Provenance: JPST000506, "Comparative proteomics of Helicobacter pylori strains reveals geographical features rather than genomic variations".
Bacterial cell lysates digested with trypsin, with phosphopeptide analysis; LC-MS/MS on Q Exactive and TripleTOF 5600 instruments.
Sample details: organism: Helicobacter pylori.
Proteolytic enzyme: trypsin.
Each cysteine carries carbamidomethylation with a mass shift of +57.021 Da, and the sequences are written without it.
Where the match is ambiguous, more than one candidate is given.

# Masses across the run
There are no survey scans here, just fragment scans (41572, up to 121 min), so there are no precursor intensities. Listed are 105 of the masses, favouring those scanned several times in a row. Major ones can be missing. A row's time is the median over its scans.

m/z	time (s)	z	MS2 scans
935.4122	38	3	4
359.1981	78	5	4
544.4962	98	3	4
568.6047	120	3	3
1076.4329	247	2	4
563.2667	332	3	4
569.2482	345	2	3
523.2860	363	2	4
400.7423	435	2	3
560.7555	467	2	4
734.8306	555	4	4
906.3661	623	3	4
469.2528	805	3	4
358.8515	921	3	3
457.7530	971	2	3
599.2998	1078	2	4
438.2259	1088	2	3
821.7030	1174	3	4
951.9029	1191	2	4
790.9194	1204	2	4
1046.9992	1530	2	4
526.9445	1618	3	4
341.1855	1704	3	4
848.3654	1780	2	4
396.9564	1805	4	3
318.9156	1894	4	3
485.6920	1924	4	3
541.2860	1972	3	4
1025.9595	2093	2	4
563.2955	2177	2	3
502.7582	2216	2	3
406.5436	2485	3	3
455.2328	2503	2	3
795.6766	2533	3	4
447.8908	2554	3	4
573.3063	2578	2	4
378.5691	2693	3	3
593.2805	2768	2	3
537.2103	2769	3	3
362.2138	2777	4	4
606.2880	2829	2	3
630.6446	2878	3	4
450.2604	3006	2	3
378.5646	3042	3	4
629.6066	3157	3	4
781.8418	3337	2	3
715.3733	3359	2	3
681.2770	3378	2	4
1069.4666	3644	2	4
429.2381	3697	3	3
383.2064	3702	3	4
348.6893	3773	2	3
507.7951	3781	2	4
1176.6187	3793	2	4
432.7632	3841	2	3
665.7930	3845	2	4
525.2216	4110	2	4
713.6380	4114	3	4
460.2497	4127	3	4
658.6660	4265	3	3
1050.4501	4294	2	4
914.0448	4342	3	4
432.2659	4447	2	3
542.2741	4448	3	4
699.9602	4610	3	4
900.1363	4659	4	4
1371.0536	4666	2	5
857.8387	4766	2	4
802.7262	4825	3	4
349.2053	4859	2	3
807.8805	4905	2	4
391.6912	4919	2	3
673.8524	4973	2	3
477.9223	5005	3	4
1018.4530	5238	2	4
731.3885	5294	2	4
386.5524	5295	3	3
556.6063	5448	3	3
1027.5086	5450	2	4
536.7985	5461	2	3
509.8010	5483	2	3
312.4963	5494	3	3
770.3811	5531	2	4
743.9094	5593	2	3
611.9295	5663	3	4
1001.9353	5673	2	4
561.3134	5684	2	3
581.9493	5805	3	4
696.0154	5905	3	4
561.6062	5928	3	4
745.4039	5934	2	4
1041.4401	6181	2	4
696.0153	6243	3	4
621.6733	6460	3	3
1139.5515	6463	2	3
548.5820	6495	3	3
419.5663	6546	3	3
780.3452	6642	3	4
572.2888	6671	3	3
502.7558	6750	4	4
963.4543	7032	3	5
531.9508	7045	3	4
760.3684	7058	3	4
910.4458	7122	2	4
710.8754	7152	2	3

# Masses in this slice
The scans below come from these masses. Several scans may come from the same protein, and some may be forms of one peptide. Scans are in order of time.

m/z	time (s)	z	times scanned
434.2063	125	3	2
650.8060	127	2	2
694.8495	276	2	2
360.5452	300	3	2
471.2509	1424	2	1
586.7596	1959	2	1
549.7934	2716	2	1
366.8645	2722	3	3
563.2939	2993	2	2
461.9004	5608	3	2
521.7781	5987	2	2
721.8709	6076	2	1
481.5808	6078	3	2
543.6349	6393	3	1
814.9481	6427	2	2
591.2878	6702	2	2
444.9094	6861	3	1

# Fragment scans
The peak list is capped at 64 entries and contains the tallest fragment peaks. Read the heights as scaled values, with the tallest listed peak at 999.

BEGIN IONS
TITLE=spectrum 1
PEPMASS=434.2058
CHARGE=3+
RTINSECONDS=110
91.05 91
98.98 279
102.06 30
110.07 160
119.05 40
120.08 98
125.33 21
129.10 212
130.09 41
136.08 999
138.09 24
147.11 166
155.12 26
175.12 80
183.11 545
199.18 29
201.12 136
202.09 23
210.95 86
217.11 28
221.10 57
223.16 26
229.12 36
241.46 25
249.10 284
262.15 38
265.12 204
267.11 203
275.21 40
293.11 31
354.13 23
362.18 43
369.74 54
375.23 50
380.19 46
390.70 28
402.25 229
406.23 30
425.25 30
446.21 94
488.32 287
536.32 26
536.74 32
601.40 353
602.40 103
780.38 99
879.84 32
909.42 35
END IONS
Potential peptides:
* EVYEDENFKK - almost certain, 99%
Protein: L-glutamate gamma-semialdehyde dehydrogenase (A0A6F8ESG6)
Peak assignments: 147.11 is y1, 275.21 is y2, 536.32 is y4, 780.38 is y6, 390.70 is y6^2, 909.42 is y7, 536.74 is y8^2, 229.12 is b2, 129.10 is y1-H2O, 130.09 is y1-NH3, 446.21 is y7-H2O^2, 102.06 is a1, 201.12 is a2, 120.08 is immonium F, 136.08 is immonium Y

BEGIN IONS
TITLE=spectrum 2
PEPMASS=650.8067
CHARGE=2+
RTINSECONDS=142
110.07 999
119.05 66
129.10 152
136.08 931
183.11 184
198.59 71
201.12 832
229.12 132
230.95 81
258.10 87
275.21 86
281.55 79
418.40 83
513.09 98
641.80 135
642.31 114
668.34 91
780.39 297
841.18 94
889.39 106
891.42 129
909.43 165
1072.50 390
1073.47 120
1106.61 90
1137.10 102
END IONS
Same neutral mass as scan 1, in a different charge state. The peaks in common include that scan's b2, y2, y6 and y7.
Potential peptides:
* EVYEDENFKK - highly likely, 90%
Protein: L-glutamate gamma-semialdehyde dehydrogenase (A0A6F8ESG6)
Peak assignments: 275.21 is y2, 780.39 is y6, 909.43 is y7, 1072.50 is y8, 229.12 is b2, 129.10 is y1-H2O, 891.42 is y7-H2O, 201.12 is a2, 641.80 is p-H2O^2, 136.08 is immonium Y

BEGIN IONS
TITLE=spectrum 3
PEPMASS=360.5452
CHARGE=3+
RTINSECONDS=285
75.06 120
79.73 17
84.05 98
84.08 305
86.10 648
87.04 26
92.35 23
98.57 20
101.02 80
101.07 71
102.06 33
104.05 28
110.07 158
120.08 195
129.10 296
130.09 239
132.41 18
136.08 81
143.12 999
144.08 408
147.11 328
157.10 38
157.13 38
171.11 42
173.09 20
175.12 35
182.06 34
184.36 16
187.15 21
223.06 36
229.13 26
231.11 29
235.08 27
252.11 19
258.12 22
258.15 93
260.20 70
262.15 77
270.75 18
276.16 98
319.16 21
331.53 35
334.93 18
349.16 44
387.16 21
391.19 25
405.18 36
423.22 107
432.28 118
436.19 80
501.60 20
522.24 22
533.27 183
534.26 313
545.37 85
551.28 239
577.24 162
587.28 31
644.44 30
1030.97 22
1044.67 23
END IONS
Potential peptides:
* SPNHVLATIK - almost certain, 99%
Protein: DNA polymerase III subunit delta (HG562_06030, A0AAE7P5U6)
Peak assignments: 147.11 is y1, 260.20 is y2, 432.28 is y4, 545.37 is y5, 644.44 is y6, 331.53 is y9^3, 436.19 is b4, 129.10 is y1-H2O, 130.09 is y1-NH3, 157.10 is a2, 349.16 is internal PNH, 84.08 is immonium K-NH3, 86.10 is immonium L/I, 110.07 is immonium H

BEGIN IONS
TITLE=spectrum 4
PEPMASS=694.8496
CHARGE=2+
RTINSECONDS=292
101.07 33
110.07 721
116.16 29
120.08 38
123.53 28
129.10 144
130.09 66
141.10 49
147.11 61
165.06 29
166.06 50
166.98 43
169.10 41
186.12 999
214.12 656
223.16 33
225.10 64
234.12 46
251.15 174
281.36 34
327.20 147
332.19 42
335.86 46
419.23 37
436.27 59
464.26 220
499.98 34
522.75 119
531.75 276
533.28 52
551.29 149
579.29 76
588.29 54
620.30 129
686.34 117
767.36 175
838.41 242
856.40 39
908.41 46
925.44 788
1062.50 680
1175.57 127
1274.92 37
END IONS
Potential peptides:
* NVIHSAFSNSGQK - almost certain, 99%
Protein: L-glutamate gamma-semialdehyde dehydrogenase (A0A6F8ESG6)
Peak assignments: 147.11 is y1, 332.19 is y3, 419.23 is y4, 620.30 is y6, 767.36 is y7, 838.41 is y8, 925.44 is y9, 1062.50 is y10, 531.75 is y10^2, 588.29 is y11^2, 214.12 is b2, 327.20 is b3, 464.26 is b4, 551.29 is b5, 129.10 is y1-H2O, 130.09 is y1-NH3, 908.41 is y9-NH3, 522.75 is y10-H2O^2, 579.29 is y11-H2O^2, 186.12 is a2, 436.27 is a4, 686.34 is p-NH3^2, 223.16 is internal IH-CO, 225.10 is internal HS, 251.15 is internal IH, 101.07 is immonium Q, 110.07 is immonium H, 120.08 is immonium F

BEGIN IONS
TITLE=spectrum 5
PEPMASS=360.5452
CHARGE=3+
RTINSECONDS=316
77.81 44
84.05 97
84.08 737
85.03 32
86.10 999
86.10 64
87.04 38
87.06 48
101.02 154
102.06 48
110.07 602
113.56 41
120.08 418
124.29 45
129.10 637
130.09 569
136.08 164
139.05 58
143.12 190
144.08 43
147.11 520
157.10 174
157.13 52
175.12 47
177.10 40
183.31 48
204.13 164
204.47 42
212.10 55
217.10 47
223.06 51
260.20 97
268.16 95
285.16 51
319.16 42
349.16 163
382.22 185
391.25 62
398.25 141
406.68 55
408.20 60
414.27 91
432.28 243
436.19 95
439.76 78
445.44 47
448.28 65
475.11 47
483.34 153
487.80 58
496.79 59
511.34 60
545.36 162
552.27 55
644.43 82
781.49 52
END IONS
The same precursor as scan 3. The peaks in common include that scan's b4, y1, y2, y4, y5 and y6.
Potential peptides:
* SPNHVLATIK - almost certain, 99%
Protein: DNA polymerase III subunit delta (HG562_06030, A0AAE7P5U6)
Peak assignments: 147.11 is y1, 260.20 is y2, 432.28 is y4, 545.36 is y5, 644.43 is y6, 781.49 is y7, 391.25 is y7^2, 448.28 is y8^2, 496.79 is y9^2, 436.19 is b4, 129.10 is y1-H2O, 130.09 is y1-NH3, 414.27 is y4-H2O, 439.76 is y8-NH3^2, 487.80 is y9-H2O^2, 157.10 is a2, 408.20 is a4, 212.10 is internal PN, 349.16 is internal PNH, 84.08 is immonium K-NH3, 86.10 is immonium L/I, 87.06 is immonium N, 110.07 is immonium H

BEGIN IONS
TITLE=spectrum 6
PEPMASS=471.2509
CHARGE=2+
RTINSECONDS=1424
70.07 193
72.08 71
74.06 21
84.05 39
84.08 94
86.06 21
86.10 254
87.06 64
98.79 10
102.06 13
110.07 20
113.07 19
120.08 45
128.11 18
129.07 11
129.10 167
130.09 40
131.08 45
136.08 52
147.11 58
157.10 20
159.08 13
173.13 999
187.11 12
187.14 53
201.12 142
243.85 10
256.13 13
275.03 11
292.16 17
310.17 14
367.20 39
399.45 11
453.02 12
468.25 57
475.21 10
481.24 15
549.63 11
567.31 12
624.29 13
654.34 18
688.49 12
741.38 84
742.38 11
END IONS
Potential peptides:
* SLSSVTGYK - almost certain, 99%
Protein: L-glutamate gamma-semialdehyde dehydrogenase (A0A6F8ESG6)
Peak assignments: 147.11 is y1, 310.17 is y2, 367.20 is y3, 468.25 is y4, 567.31 is y5, 654.34 is y6, 741.38 is y7, 201.12 is b2, 129.10 is y1-H2O, 130.09 is y1-NH3, 292.16 is y2-H2O, 173.13 is a2, 131.08 is internal TG-CO, 159.08 is internal TG, 187.11 is internal SV, 72.08 is immonium V, 74.06 is immonium T, 84.08 is immonium K-NH3, 86.10 is immonium L/I, 136.08 is immonium Y

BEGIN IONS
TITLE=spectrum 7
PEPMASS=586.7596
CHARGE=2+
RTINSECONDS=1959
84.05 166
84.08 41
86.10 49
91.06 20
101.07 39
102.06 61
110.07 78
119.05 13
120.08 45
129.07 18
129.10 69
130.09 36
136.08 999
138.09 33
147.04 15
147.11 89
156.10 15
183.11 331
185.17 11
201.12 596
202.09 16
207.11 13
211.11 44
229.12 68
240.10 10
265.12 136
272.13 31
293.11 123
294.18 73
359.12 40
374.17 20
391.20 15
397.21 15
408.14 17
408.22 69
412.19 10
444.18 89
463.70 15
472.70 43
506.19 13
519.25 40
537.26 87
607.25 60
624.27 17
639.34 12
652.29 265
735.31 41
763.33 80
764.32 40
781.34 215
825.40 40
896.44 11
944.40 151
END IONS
Compared with scan 1, the neutral mass is about 128.09 Da lighter. The peaks in common include scan 1's b2 and y1. Moved by the same mass, divided by the ion's charge: scan 1's y4 to 408.22 (y3 here), y6 to 652.29 (y5 here), y7 to 781.34 (y6 here), y8^2 to 472.70 (y7^2 here).
Potential peptides:
* EVYEDENFK - almost certain, 99%
Protein: L-glutamate gamma-semialdehyde dehydrogenase (A0A6F8ESG6)
Peak assignments: 147.11 is y1, 294.18 is y2, 408.22 is y3, 537.26 is y4, 652.29 is y5, 781.34 is y6, 944.40 is y7, 472.70 is y7^2, 229.12 is b2, 129.10 is y1-H2O, 130.09 is y1-NH3, 391.20 is y3-NH3, 519.25 is y4-H2O, 763.33 is y6-H2O, 463.70 is y7-H2O^2, 211.11 is b2-H2O, 374.17 is b3-H2O, 102.06 is a1, 201.12 is a2, 265.12 is internal YE-CO, 293.11 is internal YE, 359.12 is internal DEN, 408.14 is internal YED, 506.19 is internal DENF, 84.05 is immonium E-H2O, 84.08 is immonium K-NH3, 120.08 is immonium F, 136.08 is immonium Y

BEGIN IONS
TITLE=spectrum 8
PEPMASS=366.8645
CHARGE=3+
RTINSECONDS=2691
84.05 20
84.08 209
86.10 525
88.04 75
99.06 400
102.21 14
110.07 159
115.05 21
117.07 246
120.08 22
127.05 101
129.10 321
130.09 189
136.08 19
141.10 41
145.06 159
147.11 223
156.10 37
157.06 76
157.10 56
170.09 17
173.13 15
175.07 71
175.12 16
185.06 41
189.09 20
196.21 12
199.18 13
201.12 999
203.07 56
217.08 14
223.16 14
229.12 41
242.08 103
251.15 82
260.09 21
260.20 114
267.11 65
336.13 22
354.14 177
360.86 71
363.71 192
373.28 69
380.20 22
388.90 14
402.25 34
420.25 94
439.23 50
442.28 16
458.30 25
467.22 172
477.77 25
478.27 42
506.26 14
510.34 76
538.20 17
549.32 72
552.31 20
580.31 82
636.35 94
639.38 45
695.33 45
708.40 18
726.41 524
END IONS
Potential peptides:
* GSDISEHLLK - almost certain, 99%
Protein: L-glutamate gamma-semialdehyde dehydrogenase (A0A6F8ESG6)
Peak assignments: 147.11 is y1, 260.20 is y2, 373.28 is y3, 510.34 is y4, 639.38 is y5, 726.41 is y6, 363.71 is y6^2, 420.25 is y7^2, 477.77 is y8^2, 145.06 is b2, 260.09 is b3, 129.10 is y1-H2O, 130.09 is y1-NH3, 708.40 is y6-H2O, 127.05 is b2-H2O, 242.08 is b3-H2O, 117.07 is a2, 360.86 is p-H2O^3, 173.13 is internal IS-CO, 175.07 is internal SD-CO, 185.06 is internal SD-H2O, 189.09 is internal SE-CO, 201.12 is internal IS, 203.07 is internal SD, 217.08 is internal SE, 223.16 is internal HL-CO, 229.12 is internal DI, 251.15 is internal HL, 336.13 is internal SEH-H2O, 354.14 is internal SEH, 380.20 is internal EHL, 467.22 is internal ISEH, 84.05 is immonium E-H2O, 84.08 is immonium K-NH3, 86.10 is immonium L/I, 88.04 is immonium D, 110.07 is immonium H

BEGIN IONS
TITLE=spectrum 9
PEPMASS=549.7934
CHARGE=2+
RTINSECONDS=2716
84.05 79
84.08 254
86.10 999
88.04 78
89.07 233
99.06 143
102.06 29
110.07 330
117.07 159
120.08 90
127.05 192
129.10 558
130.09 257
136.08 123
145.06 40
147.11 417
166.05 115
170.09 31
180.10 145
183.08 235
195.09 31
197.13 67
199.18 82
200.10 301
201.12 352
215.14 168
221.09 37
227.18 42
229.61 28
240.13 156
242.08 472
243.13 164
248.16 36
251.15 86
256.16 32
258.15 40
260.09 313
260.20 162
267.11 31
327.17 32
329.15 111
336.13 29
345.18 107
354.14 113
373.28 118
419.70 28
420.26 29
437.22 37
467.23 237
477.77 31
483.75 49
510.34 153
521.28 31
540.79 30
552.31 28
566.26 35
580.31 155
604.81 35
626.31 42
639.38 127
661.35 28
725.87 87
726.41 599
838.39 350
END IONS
The same neutral mass as scan 8, at another charge and at about the same time. The peaks in common include that scan's y1, y2, y3, y4, y5, y6, y7^2 and y8^2.
Potential peptides:
* GSDISEHLLK - almost certain, 99%
Protein: L-glutamate gamma-semialdehyde dehydrogenase (A0A6F8ESG6)
Peak assignments: 147.11 is y1, 260.20 is y2, 373.28 is y3, 510.34 is y4, 639.38 is y5, 726.41 is y6, 420.26 is y7^2, 477.77 is y8^2, 145.06 is b2, 260.09 is b3, 129.10 is y1-H2O, 130.09 is y1-NH3, 127.05 is b2-H2O, 242.08 is b3-H2O, 117.07 is a2, 540.79 is p-H2O^2, 199.18 is internal LL-CO, 201.12 is internal IS, 227.18 is internal LL, 251.15 is internal HL, 267.11 is internal EH, 336.13 is internal SEH-H2O, 354.14 is internal SEH, 467.23 is internal ISEH, 84.05 is immonium E-H2O, 84.08 is immonium K-NH3, 86.10 is immonium L/I, 88.04 is immonium D, 102.06 is immonium E, 110.07 is immonium H

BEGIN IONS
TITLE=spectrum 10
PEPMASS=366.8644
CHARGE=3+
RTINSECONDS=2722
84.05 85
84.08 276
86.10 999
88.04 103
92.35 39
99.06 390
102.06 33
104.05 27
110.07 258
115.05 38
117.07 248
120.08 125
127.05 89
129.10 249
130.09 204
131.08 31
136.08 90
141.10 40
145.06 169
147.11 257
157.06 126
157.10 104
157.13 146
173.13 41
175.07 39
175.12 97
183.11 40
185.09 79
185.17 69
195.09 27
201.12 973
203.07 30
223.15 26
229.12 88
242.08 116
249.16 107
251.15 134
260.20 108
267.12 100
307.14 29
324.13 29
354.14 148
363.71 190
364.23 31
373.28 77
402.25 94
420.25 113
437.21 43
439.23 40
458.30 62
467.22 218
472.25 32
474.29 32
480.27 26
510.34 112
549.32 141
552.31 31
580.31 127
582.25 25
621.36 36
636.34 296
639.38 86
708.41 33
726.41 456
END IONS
The same precursor as scan 8. Shared peaks include scan 8's y1, y2, y3, y4, y5, y6, y6^2 and y7^2.
Potential peptides:
* GSDISEHLLK - almost certain, 99%
Protein: L-glutamate gamma-semialdehyde dehydrogenase (A0A6F8ESG6)
Peak assignments: 147.11 is y1, 260.20 is y2, 373.28 is y3, 510.34 is y4, 639.38 is y5, 726.41 is y6, 363.71 is y6^2, 420.25 is y7^2, 145.06 is b2, 129.10 is y1-H2O, 130.09 is y1-NH3, 708.41 is y6-H2O, 127.05 is b2-H2O, 242.08 is b3-H2O, 117.07 is a2, 173.13 is internal IS-CO, 175.07 is internal SD-CO, 183.11 is internal IS-H2O, 201.12 is internal IS, 203.07 is internal SD, 223.15 is internal HL-CO, 229.12 is internal DI, 251.15 is internal HL, 354.14 is internal SEH, 364.23 is internal HLL, 467.22 is internal ISEH, 84.05 is immonium E-H2O, 84.08 is immonium K-NH3, 86.10 is immonium L/I, 88.04 is immonium D, 102.06 is immonium E, 110.07 is immonium H

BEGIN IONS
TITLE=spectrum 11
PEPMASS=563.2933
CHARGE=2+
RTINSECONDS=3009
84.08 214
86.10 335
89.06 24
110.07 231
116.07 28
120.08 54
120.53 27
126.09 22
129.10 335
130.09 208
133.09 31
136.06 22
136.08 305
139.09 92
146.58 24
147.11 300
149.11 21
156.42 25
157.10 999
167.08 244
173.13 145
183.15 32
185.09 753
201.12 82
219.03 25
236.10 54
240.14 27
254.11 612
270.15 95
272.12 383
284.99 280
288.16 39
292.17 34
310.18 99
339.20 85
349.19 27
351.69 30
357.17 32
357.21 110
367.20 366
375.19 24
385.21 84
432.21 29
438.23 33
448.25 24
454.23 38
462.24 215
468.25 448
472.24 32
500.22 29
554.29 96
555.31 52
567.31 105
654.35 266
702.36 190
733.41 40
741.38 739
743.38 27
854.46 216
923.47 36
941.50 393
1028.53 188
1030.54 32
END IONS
Against scan 6, the neutral mass is about 184.08 Da heavier. Recurring here: scan 6's y1, y2, y3, y4, y5, y6 and y7. Moved by the same mass: that scan's b2 to 385.21 (b4 here).
Potential peptides:
* PSSLSSVTGYK - almost certain, 99%
Protein: L-glutamate gamma-semialdehyde dehydrogenase (A0A6F8ESG6)
Peak assignments: 147.11 is y1, 310.18 is y2, 367.20 is y3, 468.25 is y4, 567.31 is y5, 654.35 is y6, 741.38 is y7, 854.46 is y8, 941.50 is y9, 1028.53 is y10, 185.09 is b2, 272.12 is b3, 385.21 is b4, 472.24 is b5, 129.10 is y1-H2O, 130.09 is y1-NH3, 292.17 is y2-H2O, 349.19 is y3-H2O, 462.24 is y9-H2O^2, 167.08 is b2-H2O, 254.11 is b3-H2O, 454.23 is b5-H2O, 157.10 is a2, 357.21 is a4, 554.29 is p-H2O^2, 173.13 is internal SL-CO, 201.12 is internal SL, 270.15 is internal SSL-H2O, 288.16 is internal SSL, 375.19 is internal SSLS, 84.08 is immonium K-NH3, 86.10 is immonium L/I, 136.08 is immonium Y

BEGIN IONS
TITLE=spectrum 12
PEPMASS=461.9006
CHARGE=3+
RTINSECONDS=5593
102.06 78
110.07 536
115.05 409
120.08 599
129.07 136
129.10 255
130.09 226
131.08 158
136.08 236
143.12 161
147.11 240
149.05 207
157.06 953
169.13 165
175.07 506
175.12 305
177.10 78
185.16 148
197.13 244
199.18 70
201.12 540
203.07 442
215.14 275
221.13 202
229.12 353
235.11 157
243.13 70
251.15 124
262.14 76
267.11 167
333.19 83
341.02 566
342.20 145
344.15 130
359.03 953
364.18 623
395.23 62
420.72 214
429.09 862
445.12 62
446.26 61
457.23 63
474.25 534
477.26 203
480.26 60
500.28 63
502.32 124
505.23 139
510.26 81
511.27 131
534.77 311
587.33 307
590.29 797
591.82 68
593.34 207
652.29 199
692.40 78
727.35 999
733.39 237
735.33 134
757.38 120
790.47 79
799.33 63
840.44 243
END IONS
Potential peptides:
* SDLDLLHEQASR - almost certain, 99%
Protein: L-glutamate gamma-semialdehyde dehydrogenase (A0A6F8ESG6)
Peak assignments: 175.12 is y1, 333.19 is y3, 590.29 is y5, 727.35 is y6, 364.18 is y6^2, 840.44 is y7, 420.72 is y7^2, 477.26 is y8^2, 534.77 is y9^2, 203.07 is b2, 175.07 is a2, 342.20 is internal LDL, 344.15 is internal DLD, 457.23 is internal DLDL, 102.06 is immonium E, 110.07 is immonium H

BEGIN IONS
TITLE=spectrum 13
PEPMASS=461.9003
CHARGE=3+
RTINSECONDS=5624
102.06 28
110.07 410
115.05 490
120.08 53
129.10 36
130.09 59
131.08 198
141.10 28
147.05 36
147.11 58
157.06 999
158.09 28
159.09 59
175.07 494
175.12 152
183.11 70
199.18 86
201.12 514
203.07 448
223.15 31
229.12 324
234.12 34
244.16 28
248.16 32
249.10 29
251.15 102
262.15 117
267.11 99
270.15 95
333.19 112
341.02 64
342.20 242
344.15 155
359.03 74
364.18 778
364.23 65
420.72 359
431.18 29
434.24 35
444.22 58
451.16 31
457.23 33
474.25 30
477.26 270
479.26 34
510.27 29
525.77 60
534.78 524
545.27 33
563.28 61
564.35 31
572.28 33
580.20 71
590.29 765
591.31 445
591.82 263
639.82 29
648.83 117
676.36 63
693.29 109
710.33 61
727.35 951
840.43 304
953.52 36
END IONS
The same precursor as scan 12. The peaks in common include that scan's y3, y5, y6, y6^2, y7, y7^2, y8^2 and y9^2.
Potential peptides:
* SDLDLLHEQASR - almost certain, 99%
Protein: L-glutamate gamma-semialdehyde dehydrogenase (A0A6F8ESG6)
Peak assignments: 175.12 is y1, 262.15 is y2, 333.19 is y3, 590.29 is y5, 727.35 is y6, 364.18 is y6^2, 840.43 is y7, 420.72 is y7^2, 953.52 is y8, 477.26 is y8^2, 534.78 is y9^2, 648.83 is y11^2, 203.07 is b2, 431.18 is b4, 158.09 is y1-NH3, 444.22 is y4-NH3, 572.28 is y5-H2O, 710.33 is y6-NH3, 525.77 is y9-H2O^2, 639.82 is y11-H2O^2, 175.07 is a2, 201.12 is internal DL-CO, 223.15 is internal LH-CO, 229.12 is internal DL, 249.10 is internal HE-H2O, 251.15 is internal LH, 267.11 is internal HE, 342.20 is internal LDL, 344.15 is internal DLD, 364.23 is internal LLH, 457.23 is internal DLDL, 479.26 is internal DLLH, 102.06 is immonium E, 110.07 is immonium H

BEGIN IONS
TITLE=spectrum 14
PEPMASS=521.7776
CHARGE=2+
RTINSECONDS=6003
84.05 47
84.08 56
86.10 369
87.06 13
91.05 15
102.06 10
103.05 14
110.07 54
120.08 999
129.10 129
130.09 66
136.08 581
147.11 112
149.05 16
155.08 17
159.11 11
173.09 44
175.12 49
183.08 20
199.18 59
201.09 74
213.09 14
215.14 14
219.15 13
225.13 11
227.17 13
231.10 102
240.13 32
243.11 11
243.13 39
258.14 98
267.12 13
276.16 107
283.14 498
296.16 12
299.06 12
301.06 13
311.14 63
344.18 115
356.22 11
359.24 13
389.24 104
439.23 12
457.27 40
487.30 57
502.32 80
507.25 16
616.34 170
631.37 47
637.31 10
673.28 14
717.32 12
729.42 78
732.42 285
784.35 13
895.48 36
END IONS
Potential peptides:
* FYTEIIEK - about even, 50%
* FYTEILEK - about even, 50%
The I/L forms fit the peaks equally well.
Protein: DNA polymerase III subunit delta (HG562_06030, A0AAE7P5U6)
Peak assignments (first sequence): 147.11 is y1, 276.16 is y2, 389.24 is y3, 502.32 is y4, 631.37 is y5, 732.42 is y6, 895.48 is y7, 311.14 is b2, 129.10 is y1-H2O, 130.09 is y1-NH3, 258.14 is y2-H2O, 439.23 is y7-H2O^2, 283.14 is a2, 199.18 is internal II-CO, 213.09 is internal TE-H2O, 215.14 is internal EI-CO, 225.13 is internal EI-H2O, 227.17 is internal II, 231.10 is internal TE, 243.13 is internal EI, 344.18 is internal TEI, 356.22 is internal EII, 457.27 is internal TEII, 507.25 is internal YTEI, 84.05 is immonium E-H2O, 84.08 is immonium K-NH3, 86.10 is immonium L/I, 102.06 is immonium E, 120.08 is immonium F, 136.08 is immonium Y
Looks chimeric with: EALIEQAIR (2+, m/z 521.80): 175.12 is y1, 201.09 is b2, 359.24 is y3, 487.30 is y4, 616.34 is y5, 729.42 is y6

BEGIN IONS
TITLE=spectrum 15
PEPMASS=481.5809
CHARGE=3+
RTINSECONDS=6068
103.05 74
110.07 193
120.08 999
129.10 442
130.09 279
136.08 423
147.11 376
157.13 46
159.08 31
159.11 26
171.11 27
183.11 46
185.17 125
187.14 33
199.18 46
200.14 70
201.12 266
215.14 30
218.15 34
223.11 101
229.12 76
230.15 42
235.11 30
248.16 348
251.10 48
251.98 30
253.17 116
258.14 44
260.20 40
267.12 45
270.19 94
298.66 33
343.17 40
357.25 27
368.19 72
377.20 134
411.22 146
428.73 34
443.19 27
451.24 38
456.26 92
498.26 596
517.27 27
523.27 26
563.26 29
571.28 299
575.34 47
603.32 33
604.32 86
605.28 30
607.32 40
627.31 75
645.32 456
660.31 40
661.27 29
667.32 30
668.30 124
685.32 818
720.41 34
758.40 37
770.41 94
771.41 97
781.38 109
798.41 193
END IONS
Potential peptides:
* IRGEDNLFSYTK - almost certain, 99%
Protein: L-glutamate gamma-semialdehyde dehydrogenase (A0A6F8ESG6)
Peak assignments: 147.11 is y1, 248.16 is y2, 411.22 is y3, 498.26 is y4, 645.32 is y5, 270.19 is b2, 456.26 is b4, 571.28 is b5, 685.32 is b6, 343.17 is b6^2, 798.41 is b7, 129.10 is y1-H2O, 130.09 is y1-NH3, 230.15 is y2-H2O, 627.31 is y5-H2O, 253.17 is b2-NH3, 667.32 is b6-H2O, 668.30 is b6-NH3, 781.38 is b7-NH3, 770.41 is a7, 223.11 is internal SY-CO, 235.11 is internal FS, 251.10 is internal SY, 120.08 is immonium F, 136.08 is immonium Y

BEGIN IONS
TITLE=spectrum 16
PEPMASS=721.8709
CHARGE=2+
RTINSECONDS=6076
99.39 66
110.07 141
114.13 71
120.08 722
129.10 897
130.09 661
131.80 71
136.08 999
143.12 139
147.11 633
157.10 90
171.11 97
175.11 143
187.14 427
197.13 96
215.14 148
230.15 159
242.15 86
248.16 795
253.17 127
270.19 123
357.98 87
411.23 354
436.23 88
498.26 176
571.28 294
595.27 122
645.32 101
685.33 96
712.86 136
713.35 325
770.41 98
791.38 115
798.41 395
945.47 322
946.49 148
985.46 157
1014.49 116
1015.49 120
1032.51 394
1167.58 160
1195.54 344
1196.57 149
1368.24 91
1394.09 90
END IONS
The same neutral mass as scan 15, in a different charge state and at about the same time. Shared peaks include scan 15's b5, b6, b7, y1, y2, y3, y4 and y5.
Potential peptides:
* IRGEDNLFSYTK - almost certain, 99%
Protein: L-glutamate gamma-semialdehyde dehydrogenase (A0A6F8ESG6)
Peak assignments: 147.11 is y1, 248.16 is y2, 411.23 is y3, 498.26 is y4, 645.32 is y5, 270.19 is b2, 571.28 is b5, 685.33 is b6, 798.41 is b7, 1032.51 is b9, 129.10 is y1-H2O, 130.09 is y1-NH3, 230.15 is y2-H2O, 253.17 is b2-NH3, 1014.49 is b9-H2O, 1015.49 is b9-NH3, 770.41 is a7, 712.86 is p-H2O^2, 713.35 is p-NH3^2, 120.08 is immonium F, 136.08 is immonium Y

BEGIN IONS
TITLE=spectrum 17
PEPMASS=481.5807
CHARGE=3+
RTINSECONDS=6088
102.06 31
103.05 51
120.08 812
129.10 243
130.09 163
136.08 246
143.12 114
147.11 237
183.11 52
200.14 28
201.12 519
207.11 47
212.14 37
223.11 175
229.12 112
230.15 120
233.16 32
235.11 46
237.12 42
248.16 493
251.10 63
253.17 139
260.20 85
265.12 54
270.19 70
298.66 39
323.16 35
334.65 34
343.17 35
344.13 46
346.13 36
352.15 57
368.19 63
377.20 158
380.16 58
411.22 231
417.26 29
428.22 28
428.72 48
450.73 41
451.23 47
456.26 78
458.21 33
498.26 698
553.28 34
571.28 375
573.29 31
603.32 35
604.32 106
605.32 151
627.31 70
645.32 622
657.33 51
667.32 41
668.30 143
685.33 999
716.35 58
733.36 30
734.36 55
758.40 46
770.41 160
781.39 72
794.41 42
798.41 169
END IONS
The same precursor as scan 15 and at about the same time. Shared peaks include scan 15's b6, b6^2, b7, y1, y2, y3, y4 and y5.
Potential peptides:
* IRGEDNLFSYTK - almost certain, 99%
Protein: L-glutamate gamma-semialdehyde dehydrogenase (A0A6F8ESG6)
Peak assignments: 147.11 is y1, 248.16 is y2, 411.22 is y3, 498.26 is y4, 645.32 is y5, 323.16 is y5^2, 758.40 is y6, 270.19 is b2, 456.26 is b4, 571.28 is b5, 685.33 is b6, 343.17 is b6^2, 798.41 is b7, 129.10 is y1-H2O, 130.09 is y1-NH3, 230.15 is y2-H2O, 627.31 is y5-H2O, 253.17 is b2-NH3, 667.32 is b6-H2O, 668.30 is b6-NH3, 334.65 is b6-NH3^2, 781.39 is b7-NH3, 657.33 is a6, 770.41 is a7, 207.11 is internal FS-CO, 223.11 is internal SY-CO, 235.11 is internal FS, 237.12 is internal YT-CO, 251.10 is internal SY, 265.12 is internal YT, 352.15 is internal SYT, 102.06 is immonium E, 120.08 is immonium F, 136.08 is immonium Y

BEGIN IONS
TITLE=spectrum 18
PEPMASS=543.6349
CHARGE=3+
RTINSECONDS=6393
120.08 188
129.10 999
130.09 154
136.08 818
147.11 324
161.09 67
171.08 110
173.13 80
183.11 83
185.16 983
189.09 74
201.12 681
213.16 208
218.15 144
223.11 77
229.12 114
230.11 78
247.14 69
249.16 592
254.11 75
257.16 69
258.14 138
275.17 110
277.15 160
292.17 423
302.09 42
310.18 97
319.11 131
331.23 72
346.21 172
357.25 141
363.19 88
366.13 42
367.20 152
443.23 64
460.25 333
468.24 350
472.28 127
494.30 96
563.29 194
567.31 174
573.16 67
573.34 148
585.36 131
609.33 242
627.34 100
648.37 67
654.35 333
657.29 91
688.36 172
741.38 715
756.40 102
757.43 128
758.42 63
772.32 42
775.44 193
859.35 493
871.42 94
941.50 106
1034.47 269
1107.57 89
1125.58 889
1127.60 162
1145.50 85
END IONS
Compared with scan 11, this peptide measures about 503.31 Da heavier. Shared peaks include that scan's y1, y2, y3, y4, y5, y6, y7 and y9. Moved by the same mass: scan 11's b3 to 775.44 (b7 here).
Potential peptides:
* VIYKPSSLSSVTGYK - almost certain, 99%
Protein: L-glutamate gamma-semialdehyde dehydrogenase (A0A6F8ESG6)
Peak assignments: 147.11 is y1, 310.18 is y2, 367.20 is y3, 468.24 is y4, 567.31 is y5, 654.35 is y6, 741.38 is y7, 941.50 is y9, 1125.58 is y11, 563.29 is y11^2, 627.34 is y12^2, 213.16 is b2, 775.44 is b7, 129.10 is y1-H2O, 130.09 is y1-NH3, 292.17 is y2-H2O, 1107.57 is y11-H2O, 757.43 is b7-H2O, 185.16 is a2, 173.13 is internal SL-CO, 183.11 is internal SL-H2O, 201.12 is internal SL, 249.16 is internal IY-CO, 258.14 is internal VTG, 277.15 is internal IY, 136.08 is immonium Y
Looks chimeric with: ESDFDYLAK (2+, m/z 544.25): 218.15 is y2, 331.23 is y3, 494.30 is y4, 609.33 is y5, 756.40 is y6, 871.42 is y7

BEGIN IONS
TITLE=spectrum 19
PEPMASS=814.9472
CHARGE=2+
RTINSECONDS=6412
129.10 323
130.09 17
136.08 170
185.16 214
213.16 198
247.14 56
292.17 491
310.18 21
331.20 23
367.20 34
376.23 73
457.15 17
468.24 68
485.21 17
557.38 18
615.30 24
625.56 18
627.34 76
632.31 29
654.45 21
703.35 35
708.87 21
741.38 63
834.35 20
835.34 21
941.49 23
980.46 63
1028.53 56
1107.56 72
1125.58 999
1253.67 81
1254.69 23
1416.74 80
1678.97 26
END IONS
The same neutral mass as scan 18, at another charge and at about the same time. Shared peaks include scan 18's b2, y2, y3, y4, y7, y9, y11 and y12^2.
Potential peptides:
* VIYKPSSLSSVTGYK - almost certain, 99%
Protein: L-glutamate gamma-semialdehyde dehydrogenase (A0A6F8ESG6)
Peak assignments: 310.18 is y2, 367.20 is y3, 468.24 is y4, 741.38 is y7, 941.49 is y9, 1028.53 is y10, 1125.58 is y11, 1253.67 is y12, 627.34 is y12^2, 1416.74 is y13, 708.87 is y13^2, 213.16 is b2, 376.23 is b3, 129.10 is y1-H2O, 130.09 is y1-NH3, 292.17 is y2-H2O, 1107.56 is y11-H2O, 185.16 is a2, 136.08 is immonium Y

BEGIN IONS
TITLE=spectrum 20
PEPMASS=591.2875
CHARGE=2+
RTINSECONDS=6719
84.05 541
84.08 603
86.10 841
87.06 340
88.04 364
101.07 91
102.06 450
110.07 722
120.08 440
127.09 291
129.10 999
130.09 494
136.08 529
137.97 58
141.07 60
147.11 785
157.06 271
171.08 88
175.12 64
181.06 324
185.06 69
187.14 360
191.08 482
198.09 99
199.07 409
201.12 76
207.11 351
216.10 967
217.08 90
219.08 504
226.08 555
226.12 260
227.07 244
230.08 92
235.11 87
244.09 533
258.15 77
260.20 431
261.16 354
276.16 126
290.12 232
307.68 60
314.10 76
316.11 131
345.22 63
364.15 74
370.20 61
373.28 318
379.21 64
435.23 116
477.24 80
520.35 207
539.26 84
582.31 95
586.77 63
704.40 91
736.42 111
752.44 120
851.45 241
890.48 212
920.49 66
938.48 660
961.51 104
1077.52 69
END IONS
Potential peptides:
* NESDTDFILK - almost certain, 99%
Protein: L-glutamate gamma-semialdehyde dehydrogenase (A0A6F8ESG6)
Peak assignments: 147.11 is y1, 260.20 is y2, 373.28 is y3, 520.35 is y4, 736.42 is y6, 851.45 is y7, 938.48 is y8, 244.09 is b2, 129.10 is y1-H2O, 130.09 is y1-NH3, 226.08 is b2-H2O, 227.07 is b2-NH3, 314.10 is b3-NH3, 87.06 is a1, 216.10 is a2, 199.07 is internal ES-H2O, 217.08 is internal ES, 364.15 is internal TDF, 477.24 is internal TDFI, 84.05 is immonium E-H2O, 84.08 is immonium K-NH3, 86.10 is immonium L/I, 88.04 is immonium D, 102.06 is immonium E, 120.08 is immonium F

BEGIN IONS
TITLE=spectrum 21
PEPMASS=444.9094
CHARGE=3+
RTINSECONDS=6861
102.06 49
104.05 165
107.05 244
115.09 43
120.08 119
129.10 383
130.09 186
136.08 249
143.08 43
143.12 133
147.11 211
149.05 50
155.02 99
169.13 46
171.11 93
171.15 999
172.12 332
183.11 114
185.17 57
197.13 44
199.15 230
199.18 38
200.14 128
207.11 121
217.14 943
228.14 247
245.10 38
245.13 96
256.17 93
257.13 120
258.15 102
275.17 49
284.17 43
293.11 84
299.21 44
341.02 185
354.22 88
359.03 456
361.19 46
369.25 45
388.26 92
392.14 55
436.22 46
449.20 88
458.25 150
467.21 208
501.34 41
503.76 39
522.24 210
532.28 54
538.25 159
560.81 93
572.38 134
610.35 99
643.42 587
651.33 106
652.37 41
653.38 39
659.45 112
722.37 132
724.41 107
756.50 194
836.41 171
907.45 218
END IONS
Potential peptides:
* ANAPIVYESLQK - about even, 40%
Protein: L-glutamate gamma-semialdehyde dehydrogenase (A0A6F8ESG6), if the peptide is right
Peak assignments: 147.11 is y1, 275.17 is y2, 388.26 is y3, 257.13 is b3, 129.10 is y1-H2O, 130.09 is y1-NH3, 258.15 is y2-NH3, 102.06 is immonium E, 136.08 is immonium Y
Looks chimeric with: MLAALLQK (2+, m/z 444.27): 245.13 is b2, 501.34 is y4, 572.38 is y5, 643.42 is y6, 756.50 is y7

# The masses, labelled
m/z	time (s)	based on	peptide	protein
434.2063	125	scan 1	EVYEDENFKK	L-glutamate gamma-semialdehyde dehydrogenase (A0A6F8ESG6)
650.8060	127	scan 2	EVYEDENFKK	L-glutamate gamma-semialdehyde dehydrogenase (A0A6F8ESG6)
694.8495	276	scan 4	NVIHSAFSNSGQK	L-glutamate gamma-semialdehyde dehydrogenase (A0A6F8ESG6)
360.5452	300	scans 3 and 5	SPNHVLATIK	DNA polymerase III subunit delta (A0AAE7P5U6)
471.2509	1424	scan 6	SLSSVTGYK	L-glutamate gamma-semialdehyde dehydrogenase (A0A6F8ESG6)
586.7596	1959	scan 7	EVYEDENFK	L-glutamate gamma-semialdehyde dehydrogenase (A0A6F8ESG6)
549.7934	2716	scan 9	GSDISEHLLK	L-glutamate gamma-semialdehyde dehydrogenase (A0A6F8ESG6)
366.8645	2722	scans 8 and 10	GSDISEHLLK	L-glutamate gamma-semialdehyde dehydrogenase (A0A6F8ESG6)
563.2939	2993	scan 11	PSSLSSVTGYK	L-glutamate gamma-semialdehyde dehydrogenase (A0A6F8ESG6)
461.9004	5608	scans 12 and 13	SDLDLLHEQASR	L-glutamate gamma-semialdehyde dehydrogenase (A0A6F8ESG6)
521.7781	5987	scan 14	FYTEIIEK (I or L uncertain)	DNA polymerase III subunit delta (A0AAE7P5U6)
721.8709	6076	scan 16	IRGEDNLFSYTK	L-glutamate gamma-semialdehyde dehydrogenase (A0A6F8ESG6)
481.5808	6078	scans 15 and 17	IRGEDNLFSYTK	L-glutamate gamma-semialdehyde dehydrogenase (A0A6F8ESG6)
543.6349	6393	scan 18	VIYKPSSLSSVTGYK	L-glutamate gamma-semialdehyde dehydrogenase (A0A6F8ESG6)
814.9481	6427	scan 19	VIYKPSSLSSVTGYK	L-glutamate gamma-semialdehyde dehydrogenase (A0A6F8ESG6)
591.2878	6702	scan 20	NESDTDFILK	L-glutamate gamma-semialdehyde dehydrogenase (A0A6F8ESG6)
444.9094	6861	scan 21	ANAPIVYESLQK (only a guess)	L-glutamate gamma-semialdehyde dehydrogenase (A0A6F8ESG6), if the peptide is right

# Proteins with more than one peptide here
- Scans 1, 2, 4, 6, 7, 8, 9, 10, 11, 12, 13, 15, 16, 17, 18, 19 and 20: 10 peptides of L-glutamate gamma-semialdehyde dehydrogenase (A0A6F8ESG6). These scans cover residues 478-487, 664-678, 700-709, 761-773, 785-794, 1025-1036 and 1119-1130 of its 1185 residues. Scan 21 may belong here too.
- Scans 3, 5 and 14: 2 peptides of DNA polymerase III subunit delta (HG562_06030, A0AAE7P5U6). These scans cover residues 30-37 and 105-114 of its 218 residues.